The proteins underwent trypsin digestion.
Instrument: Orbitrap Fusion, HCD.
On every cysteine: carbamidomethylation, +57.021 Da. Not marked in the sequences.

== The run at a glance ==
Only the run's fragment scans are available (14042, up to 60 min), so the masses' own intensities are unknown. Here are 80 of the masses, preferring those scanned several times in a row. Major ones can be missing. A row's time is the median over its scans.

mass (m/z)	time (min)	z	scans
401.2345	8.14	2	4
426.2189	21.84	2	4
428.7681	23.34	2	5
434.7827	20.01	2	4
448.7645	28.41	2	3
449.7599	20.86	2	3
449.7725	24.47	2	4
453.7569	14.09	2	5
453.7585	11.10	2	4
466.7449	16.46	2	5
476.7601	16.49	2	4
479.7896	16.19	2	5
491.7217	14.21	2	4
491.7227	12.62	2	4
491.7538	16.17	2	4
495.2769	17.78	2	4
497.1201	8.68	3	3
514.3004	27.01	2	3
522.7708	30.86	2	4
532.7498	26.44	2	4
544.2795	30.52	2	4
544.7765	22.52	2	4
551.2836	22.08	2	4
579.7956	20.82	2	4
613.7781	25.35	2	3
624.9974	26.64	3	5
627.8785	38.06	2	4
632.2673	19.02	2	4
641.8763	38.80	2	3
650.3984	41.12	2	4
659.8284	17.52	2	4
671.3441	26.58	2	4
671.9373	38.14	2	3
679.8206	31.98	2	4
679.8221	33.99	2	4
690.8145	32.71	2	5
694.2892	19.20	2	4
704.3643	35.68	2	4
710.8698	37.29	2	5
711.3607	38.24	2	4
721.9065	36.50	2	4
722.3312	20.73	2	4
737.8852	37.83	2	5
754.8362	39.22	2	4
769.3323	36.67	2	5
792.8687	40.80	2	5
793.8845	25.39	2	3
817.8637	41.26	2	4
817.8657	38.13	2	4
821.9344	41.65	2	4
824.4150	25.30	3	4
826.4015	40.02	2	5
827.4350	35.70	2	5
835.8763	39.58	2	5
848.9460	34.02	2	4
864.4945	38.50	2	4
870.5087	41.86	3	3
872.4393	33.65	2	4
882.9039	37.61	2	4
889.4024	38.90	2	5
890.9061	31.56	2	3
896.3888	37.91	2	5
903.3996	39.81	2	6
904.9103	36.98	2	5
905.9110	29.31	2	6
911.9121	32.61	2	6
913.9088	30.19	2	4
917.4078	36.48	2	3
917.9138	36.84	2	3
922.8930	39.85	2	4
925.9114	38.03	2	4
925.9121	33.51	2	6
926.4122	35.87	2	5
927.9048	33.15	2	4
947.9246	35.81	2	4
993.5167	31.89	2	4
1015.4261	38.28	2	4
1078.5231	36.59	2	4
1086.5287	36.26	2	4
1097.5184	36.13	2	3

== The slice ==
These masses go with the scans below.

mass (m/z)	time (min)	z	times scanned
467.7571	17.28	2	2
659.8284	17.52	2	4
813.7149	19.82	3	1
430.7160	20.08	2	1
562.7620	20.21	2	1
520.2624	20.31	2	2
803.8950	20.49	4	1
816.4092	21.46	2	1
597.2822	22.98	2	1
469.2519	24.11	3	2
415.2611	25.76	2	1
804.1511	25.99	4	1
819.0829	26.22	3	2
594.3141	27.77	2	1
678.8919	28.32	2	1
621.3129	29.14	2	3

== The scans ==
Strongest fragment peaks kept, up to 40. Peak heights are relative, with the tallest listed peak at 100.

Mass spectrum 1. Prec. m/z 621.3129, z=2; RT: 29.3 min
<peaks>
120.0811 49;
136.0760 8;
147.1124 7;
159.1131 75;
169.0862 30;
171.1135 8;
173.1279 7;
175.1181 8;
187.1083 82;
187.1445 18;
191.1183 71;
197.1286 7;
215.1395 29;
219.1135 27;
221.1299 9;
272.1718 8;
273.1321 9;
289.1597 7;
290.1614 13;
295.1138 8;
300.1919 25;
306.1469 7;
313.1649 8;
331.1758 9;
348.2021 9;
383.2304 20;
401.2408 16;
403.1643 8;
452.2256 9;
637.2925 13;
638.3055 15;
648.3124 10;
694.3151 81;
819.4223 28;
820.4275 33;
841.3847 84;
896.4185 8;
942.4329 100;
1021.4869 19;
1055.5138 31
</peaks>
Peak identities: 175.1181 y1, 272.1718 y2, 637.2925 y5, 694.3151 y6, 841.3847 y7, 942.4329 y8, 1055.5138 y9, 187.1083 b2, 300.1919 b3, 401.2408 b4, 383.2304 b4-H2O, 159.1131 a2, 187.1445 internal IT-CO, 197.1286 internal IT-H2O, 215.1395 internal IT, 306.1469 internal TFG, 120.0811 immonium F, 136.0760 immonium Y
Top candidate: SVITFGS[Formyl]YSPR (0.45) or SVITFGSYS[Formyl]PR (0.45)

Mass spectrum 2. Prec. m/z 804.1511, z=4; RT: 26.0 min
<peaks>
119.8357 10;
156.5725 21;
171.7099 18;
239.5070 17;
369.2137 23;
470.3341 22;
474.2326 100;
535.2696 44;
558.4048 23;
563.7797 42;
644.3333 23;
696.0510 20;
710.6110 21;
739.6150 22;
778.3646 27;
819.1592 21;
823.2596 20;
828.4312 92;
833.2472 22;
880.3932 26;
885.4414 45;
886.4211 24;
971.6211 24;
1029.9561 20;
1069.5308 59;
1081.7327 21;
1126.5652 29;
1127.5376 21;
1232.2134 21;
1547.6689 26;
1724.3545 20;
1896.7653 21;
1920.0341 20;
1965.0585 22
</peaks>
Peak identities: 474.2326 y4, 644.3333 y6, 828.4312 y8, 885.4414 y9, 1069.5308 y11, 535.2696 y11²⁺, 1126.5652 y12, 563.7797 y12²⁺, 369.2137 internal P[Oxidation]GVV
Top candidate: GPSGPP[Oxidation]GPDGNKGEP[Oxidation]GVVGAVGTAGPSGPSGLP[Oxidation]GER (0.30)

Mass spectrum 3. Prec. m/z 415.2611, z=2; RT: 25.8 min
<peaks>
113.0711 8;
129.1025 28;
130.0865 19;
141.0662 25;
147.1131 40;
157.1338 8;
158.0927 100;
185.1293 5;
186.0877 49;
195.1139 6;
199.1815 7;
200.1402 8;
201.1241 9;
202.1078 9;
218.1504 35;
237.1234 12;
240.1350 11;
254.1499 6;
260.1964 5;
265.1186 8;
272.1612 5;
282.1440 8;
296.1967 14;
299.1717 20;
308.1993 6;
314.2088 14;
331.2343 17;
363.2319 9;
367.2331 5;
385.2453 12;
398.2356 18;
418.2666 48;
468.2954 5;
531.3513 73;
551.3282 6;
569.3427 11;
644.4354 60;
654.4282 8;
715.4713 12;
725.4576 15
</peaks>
Peak identities: 147.1131 y1, 218.1504 y2, 331.2343 y3, 418.2666 y4, 531.3513 y5, 644.4354 y6, 715.4713 y7, 186.0877 b2, 299.1717 b3, 129.1025 y1-H2O, 130.0865 y1-NH3, 200.1402 y2-H2O, 201.1241 y2-NH3, 314.2088 y3-NH3, 282.1440 b3-NH3, 158.0927 a2, 157.1338 internal AL-CO, 185.1293 internal AL, 254.1499 internal SLA-H2O, 272.1612 internal SLA, 385.2453 internal ALLS
Top candidate: NALLSLAK (0.99)

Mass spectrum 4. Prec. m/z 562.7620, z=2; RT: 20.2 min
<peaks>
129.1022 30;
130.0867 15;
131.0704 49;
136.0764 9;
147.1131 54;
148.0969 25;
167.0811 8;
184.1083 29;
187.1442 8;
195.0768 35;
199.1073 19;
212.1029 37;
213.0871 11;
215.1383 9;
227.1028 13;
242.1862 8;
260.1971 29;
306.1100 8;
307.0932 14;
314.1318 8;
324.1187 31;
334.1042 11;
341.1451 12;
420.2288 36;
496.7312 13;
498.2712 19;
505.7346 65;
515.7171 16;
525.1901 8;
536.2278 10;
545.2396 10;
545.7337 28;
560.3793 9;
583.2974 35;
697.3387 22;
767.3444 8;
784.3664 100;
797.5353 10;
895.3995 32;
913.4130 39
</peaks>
Peak identities: 147.1131 y1, 260.1971 y2, 420.2288 y3, 583.2974 y4, 697.3387 y5, 784.3664 y6, 913.4130 y7, 505.7346 y8²⁺, 212.1029 b2, 341.1451 b3, 129.1022 y1-H2O, 130.0867 y1-NH3, 242.1862 y2-H2O, 767.3444 y6-NH3, 895.3995 y7-H2O, 496.7312 y8-H2O²⁺, 195.0768 b2-NH3, 324.1187 b3-NH3, 525.1901 b5-NH3, 184.1083 a2, 199.1073 internal PE-CO, 227.1028 internal PE, 136.0764 immonium Y
Top candidate: NPESNYCLK (0.90)

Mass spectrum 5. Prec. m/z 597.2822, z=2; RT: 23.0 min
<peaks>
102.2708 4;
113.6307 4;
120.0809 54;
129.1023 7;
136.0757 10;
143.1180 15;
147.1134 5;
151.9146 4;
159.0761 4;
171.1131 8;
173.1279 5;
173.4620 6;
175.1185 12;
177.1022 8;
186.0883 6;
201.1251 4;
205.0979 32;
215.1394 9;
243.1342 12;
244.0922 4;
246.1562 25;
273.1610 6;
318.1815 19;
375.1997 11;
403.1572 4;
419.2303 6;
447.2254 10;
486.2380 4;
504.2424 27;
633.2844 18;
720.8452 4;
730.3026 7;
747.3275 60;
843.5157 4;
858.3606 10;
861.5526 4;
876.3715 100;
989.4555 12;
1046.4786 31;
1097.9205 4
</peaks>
Peak identities: 175.1185 y1, 633.2844 y6, 876.3715 y8, 989.4555 y9, 205.0979 b2, 318.1815 b3, 447.2254 b4, 747.3275 b7, 858.3606 y8-H2O, 486.2380 y9-H2O²⁺, 730.3026 b7-NH3, 177.1022 a2, 419.2303 a4, 186.0883 internal AN, 215.1394 internal LT[Formyl]-CO, 243.1342 internal LT[Formyl], 244.0922 internal T[Formyl]N, 504.2424 internal FLT[Formyl]N, 120.0809 immonium F
Top candidate: GFLT[Formyl]NDAANSR (0.65) or GFT[Formyl]LNDAANSR (0.10)

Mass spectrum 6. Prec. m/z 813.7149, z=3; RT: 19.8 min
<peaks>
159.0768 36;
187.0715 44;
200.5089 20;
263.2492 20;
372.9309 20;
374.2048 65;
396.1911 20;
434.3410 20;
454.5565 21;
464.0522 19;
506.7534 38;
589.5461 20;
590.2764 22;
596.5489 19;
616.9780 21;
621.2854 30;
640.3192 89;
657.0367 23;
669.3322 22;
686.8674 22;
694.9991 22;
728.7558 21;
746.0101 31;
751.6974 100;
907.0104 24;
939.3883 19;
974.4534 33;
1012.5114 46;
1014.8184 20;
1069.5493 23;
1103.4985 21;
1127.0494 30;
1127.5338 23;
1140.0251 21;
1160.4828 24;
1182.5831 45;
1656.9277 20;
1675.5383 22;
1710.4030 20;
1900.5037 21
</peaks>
Peak identities: 374.2048 y4, 1012.5114 y11, 506.7534 y11²⁺, 1182.5831 y13, 640.3192 y14²⁺, 1127.0494 y25²⁺, 751.6974 y25³⁺, 187.0715 b2, 1103.4985 b12, 159.0768 a2, 396.1911 internal P[Oxidation]GPQ
Top candidate: GEP[Oxidation]GPQGHAGAQGPP[Oxidation]GPP[Oxidation]GINGSP[Oxidation]GGK (0.35)

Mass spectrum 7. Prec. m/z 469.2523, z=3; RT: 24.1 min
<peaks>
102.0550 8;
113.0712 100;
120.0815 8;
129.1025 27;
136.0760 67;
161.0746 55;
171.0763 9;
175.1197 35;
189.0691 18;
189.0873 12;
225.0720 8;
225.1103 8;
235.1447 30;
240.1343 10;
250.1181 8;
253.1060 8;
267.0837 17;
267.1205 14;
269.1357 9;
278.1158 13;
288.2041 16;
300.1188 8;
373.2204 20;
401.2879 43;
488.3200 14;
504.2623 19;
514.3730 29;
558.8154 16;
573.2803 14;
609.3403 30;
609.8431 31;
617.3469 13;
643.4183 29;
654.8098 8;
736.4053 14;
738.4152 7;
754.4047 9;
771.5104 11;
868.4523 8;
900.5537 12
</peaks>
Peak identities: 175.1197 y1, 288.2041 y2, 401.2879 y3, 514.3730 y4, 643.4183 y5, 771.5104 y6, 900.5537 y7, 558.8154 y9²⁺, 609.3403 y10²⁺, 189.0691 b2, 161.0746 a2, 102.0550 immonium E, 609.8431 y10²⁺ isotope
Top candidate: GMTSEEKEILIR (0.99)

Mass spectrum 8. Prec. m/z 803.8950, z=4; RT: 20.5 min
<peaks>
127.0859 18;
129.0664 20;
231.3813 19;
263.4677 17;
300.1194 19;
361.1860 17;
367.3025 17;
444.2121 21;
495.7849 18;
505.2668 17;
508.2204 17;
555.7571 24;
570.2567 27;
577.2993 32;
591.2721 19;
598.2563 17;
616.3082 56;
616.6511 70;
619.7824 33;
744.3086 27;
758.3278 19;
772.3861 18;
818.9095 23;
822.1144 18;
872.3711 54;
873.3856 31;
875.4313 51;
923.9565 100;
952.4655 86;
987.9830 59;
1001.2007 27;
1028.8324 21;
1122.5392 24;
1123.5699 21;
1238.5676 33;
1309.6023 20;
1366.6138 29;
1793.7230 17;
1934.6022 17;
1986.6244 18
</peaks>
Peak identities: 361.1860 y3, 577.2993 y11²⁺, 818.9095 y18²⁺, 875.4313 y19²⁺, 923.9565 y20²⁺, 616.3082 y20³⁺, 952.4655 y21²⁺, 987.9830 y22²⁺, 1122.5392 y25²⁺, 1028.8324 y34³⁺, 129.0664 b2, 570.2567 b13²⁺, 1238.5676 b14, 619.7824 b14²⁺, 1309.6023 b15, 1366.6138 b16, 300.1194 internal P[Oxidation]GE, 444.2121 internal EKGE
Top candidate: GAP[Oxidation]GEKGEGGP[Oxidation]P[Oxidation]GVAGPP[Oxidation]GGSGPAGP[Oxidation]P[Oxidation]GPQGVKGER (0.15) or GAP[Oxidation]GEKGEGGP[Oxidation]P[Oxidation]GVAGPP[Oxidation]GGSGPAGPP[Oxidation]GP[Oxidation]QGVKGER (0.15)

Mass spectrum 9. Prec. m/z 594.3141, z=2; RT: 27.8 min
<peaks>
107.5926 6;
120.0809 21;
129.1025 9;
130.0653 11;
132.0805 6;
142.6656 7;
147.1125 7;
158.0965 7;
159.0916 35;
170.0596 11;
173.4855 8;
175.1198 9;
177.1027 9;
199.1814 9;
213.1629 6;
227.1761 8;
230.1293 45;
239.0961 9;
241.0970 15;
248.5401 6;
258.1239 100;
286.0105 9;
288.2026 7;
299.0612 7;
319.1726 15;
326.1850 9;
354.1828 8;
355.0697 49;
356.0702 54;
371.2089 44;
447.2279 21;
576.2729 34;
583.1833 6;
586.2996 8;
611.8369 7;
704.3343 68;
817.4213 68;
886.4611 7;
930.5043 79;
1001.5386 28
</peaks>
Peak identities: 175.1198 y1, 319.1726 y3, 447.2279 y4, 576.2729 y5, 704.3343 y6, 817.4213 y7, 930.5043 y8, 1001.5386 y9, 258.1239 b2, 371.2089 b3, 230.1293 a2, 199.1814 internal LL-CO, 227.1761 internal LL, 159.0916 immonium W
Top candidate: WALLQEQGSR (0.99)

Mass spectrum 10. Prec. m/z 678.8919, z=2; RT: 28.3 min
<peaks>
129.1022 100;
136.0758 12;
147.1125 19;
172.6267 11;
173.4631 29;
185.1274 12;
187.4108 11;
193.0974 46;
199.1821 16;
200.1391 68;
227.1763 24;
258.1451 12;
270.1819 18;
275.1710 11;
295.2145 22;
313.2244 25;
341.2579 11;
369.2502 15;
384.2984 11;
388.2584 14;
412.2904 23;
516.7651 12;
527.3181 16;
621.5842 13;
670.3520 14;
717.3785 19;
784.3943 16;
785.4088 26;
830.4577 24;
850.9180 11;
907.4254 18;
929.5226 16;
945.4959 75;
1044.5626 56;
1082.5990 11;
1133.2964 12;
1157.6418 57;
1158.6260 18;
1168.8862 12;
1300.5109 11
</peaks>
Peak identities: 147.1125 y1, 275.1710 y2, 388.2584 y3, 717.3785 y6, 830.4577 y7, 945.4959 y8, 1044.5626 y9, 1157.6418 y10, 200.1391 b2, 313.2244 b3, 412.2904 b4, 527.3181 b5, 1082.5990 b10, 129.1022 y1-H2O, 258.1451 y2-NH3, 295.2145 b3-H2O, 384.2984 a4, 185.1274 internal AL
Top candidate: AKLVDLEEALQK (0.99)

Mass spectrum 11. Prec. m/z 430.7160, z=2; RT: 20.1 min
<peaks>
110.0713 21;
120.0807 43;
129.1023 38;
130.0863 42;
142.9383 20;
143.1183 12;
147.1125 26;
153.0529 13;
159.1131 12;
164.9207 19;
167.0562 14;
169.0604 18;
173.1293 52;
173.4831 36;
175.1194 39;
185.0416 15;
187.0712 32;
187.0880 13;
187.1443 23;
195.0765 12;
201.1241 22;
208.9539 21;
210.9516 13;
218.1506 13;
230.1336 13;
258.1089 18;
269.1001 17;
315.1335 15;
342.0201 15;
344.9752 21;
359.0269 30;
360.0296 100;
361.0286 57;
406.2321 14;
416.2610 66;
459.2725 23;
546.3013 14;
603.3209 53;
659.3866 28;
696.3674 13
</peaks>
Peak identities: 175.1194 y1, 459.2725 y5, 230.1336 y5²⁺, 546.3013 y6, 603.3209 y7, 187.0712 b2, 258.1089 b3, 315.1335 b4, 169.0604 b2-H2O
Top candidate: [Formyl]-SAAGSGGLGR (0.70) or S[Formyl]AAGSGGLGR (0.15)

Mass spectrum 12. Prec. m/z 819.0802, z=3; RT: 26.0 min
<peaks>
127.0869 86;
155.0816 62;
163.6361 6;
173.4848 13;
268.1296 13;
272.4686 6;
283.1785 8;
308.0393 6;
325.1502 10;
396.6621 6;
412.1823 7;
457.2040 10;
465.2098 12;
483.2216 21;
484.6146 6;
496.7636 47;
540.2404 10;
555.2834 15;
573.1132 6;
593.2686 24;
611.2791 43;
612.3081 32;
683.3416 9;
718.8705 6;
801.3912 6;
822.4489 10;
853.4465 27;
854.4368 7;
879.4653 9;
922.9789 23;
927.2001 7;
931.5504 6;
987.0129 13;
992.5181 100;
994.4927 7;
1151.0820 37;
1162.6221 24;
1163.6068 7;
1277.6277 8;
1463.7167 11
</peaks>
Peak identities: no ion series assigned
Top candidate: none found

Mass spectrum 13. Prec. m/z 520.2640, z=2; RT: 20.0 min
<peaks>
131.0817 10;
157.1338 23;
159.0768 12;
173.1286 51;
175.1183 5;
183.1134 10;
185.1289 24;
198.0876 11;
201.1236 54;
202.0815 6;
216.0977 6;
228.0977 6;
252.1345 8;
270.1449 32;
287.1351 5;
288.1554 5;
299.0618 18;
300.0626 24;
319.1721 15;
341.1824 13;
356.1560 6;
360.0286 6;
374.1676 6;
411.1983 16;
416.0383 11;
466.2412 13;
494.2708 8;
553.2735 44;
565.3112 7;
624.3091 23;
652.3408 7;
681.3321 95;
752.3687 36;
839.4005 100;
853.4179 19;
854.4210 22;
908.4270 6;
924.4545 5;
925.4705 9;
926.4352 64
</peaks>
Peak identities: 175.1183 y1, 319.1721 y3, 466.2412 y4, 553.2735 y5, 624.3091 y6, 681.3321 y7, 752.3687 y8, 839.4005 y9, 926.4352 y10, 201.1236 b2, 288.1554 b3, 411.1983 y9-H2O²⁺, 908.4270 y10-H2O, 183.1134 b2-H2O, 270.1449 b3-H2O, 341.1824 b4-H2O, 173.1286 a2, 131.0817 internal SA-CO, 159.0768 internal SA, 198.0876 internal SAG-H2O, 216.0977 internal SAG, 287.1351 internal SAGA
Top candidate: ISSAGASFGSR (0.99)
Probable co-eluting peptide: IASNSATAFR (2+, m/z 519.27): 185.1289 b2, 494.2708 y4, 565.3112 y5, 652.3408 y6, 853.4179 y8, 924.4545 y9

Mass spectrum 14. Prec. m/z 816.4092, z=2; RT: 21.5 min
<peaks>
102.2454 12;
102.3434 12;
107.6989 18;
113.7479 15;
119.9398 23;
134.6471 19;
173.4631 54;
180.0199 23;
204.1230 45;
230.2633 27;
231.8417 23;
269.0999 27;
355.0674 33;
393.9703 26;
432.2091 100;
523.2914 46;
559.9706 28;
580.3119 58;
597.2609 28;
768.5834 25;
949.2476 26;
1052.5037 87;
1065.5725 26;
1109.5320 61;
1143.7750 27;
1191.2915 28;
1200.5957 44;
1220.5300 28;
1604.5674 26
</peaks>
Peak identities: 432.2091 y4, 1052.5037 y11, 1109.5320 y12, 523.2914 b6, 580.3119 b7, 1200.5957 b14
Top candidate: GPTGPIGPP[Oxidation]GPAGQP[Oxidation]GDK (0.35)

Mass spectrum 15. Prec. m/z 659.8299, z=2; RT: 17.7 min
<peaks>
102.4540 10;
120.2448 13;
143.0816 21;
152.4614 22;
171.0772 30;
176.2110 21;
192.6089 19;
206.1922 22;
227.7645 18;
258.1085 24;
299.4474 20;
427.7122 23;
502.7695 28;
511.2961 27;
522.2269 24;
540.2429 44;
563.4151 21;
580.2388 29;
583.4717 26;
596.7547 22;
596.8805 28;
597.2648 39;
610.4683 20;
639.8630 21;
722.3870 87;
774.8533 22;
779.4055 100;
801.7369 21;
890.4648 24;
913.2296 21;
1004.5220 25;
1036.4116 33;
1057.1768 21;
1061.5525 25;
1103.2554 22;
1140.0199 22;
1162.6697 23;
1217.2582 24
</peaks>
Peak identities: 511.2961 y5, 722.3870 y8, 779.4055 y9, 1004.5220 y11, 502.7695 y11²⁺, 1061.5525 y12, 171.0772 b2, 258.1085 b3, 540.2429 b6, 597.2648 b7, 522.2269 b6-H2O, 580.2388 b7-NH3, 143.0816 a2
Top candidate: GP[Oxidation]SGPQGPGGPP[Oxidation]GPK (0.30)

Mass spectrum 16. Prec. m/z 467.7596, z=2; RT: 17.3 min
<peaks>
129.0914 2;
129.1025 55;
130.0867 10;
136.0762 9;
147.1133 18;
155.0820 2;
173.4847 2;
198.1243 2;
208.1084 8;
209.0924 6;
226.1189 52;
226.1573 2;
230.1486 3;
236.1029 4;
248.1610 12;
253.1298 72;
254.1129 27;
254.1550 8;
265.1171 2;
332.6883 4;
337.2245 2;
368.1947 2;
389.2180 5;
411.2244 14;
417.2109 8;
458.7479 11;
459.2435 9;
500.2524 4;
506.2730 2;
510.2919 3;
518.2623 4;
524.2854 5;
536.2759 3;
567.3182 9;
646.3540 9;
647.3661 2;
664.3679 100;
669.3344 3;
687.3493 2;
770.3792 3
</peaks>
Peak identities: 147.1133 y1, 248.1610 y2, 411.2244 y3, 510.2919 y4, 567.3182 y5, 664.3679 y6, 332.6883 y6²⁺, 687.3493 b6, 129.1025 y1-H2O, 130.0867 y1-NH3, 230.1486 y2-H2O, 646.3540 y6-H2O, 458.7479 precursor-H2O²⁺, 459.2435 precursor-NH3²⁺, 155.0820 internal PG, 265.1171 internal YT, 417.2109 internal PGVY, 518.2623 internal PGVYT, 136.0762 immonium Y
Top candidate: NRPGVYTK (0.99)

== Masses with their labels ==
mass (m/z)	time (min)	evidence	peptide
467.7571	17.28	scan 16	NRPGVYTK
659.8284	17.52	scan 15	GP[Oxidation]SGPQGPGGPP[Oxidation]GPK (only a guess)
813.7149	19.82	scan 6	GEP[Oxidation]GPQGHAGAQGPP[Oxidation]GPP[Oxidation]GINGSP[Oxidation]GGK (only a guess)
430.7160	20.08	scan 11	[Formyl]-SAAGSGGLGR (site uncertain)
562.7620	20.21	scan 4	NPESNYCLK
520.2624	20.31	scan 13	ISSAGASFGSR
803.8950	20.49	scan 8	GAP[Oxidation]GEKGEGGP[Oxidation]P[Oxidation]GVAGPP[Oxidation]GGSGPAGP[Oxidation]P[Oxidation]GPQGVKGER (only a guess)
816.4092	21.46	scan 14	GPTGPIGPP[Oxidation]GPAGQP[Oxidation]GDK (only a guess)
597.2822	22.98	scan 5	GFLT[Formyl]NDAANSR (uncertain)
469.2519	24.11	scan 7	GMTSEEKEILIR
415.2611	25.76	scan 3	NALLSLAK
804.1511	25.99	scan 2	GPSGPP[Oxidation]GPDGNKGEP[Oxidation]GVVGAVGTAGPSGPSGLP[Oxidation]GER (only a guess)
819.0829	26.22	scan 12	not assigned
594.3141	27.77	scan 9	WALLQEQGSR
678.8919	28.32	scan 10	AKLVDLEEALQK
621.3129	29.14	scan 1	SVITFGS[Formyl]YSPR (site uncertain)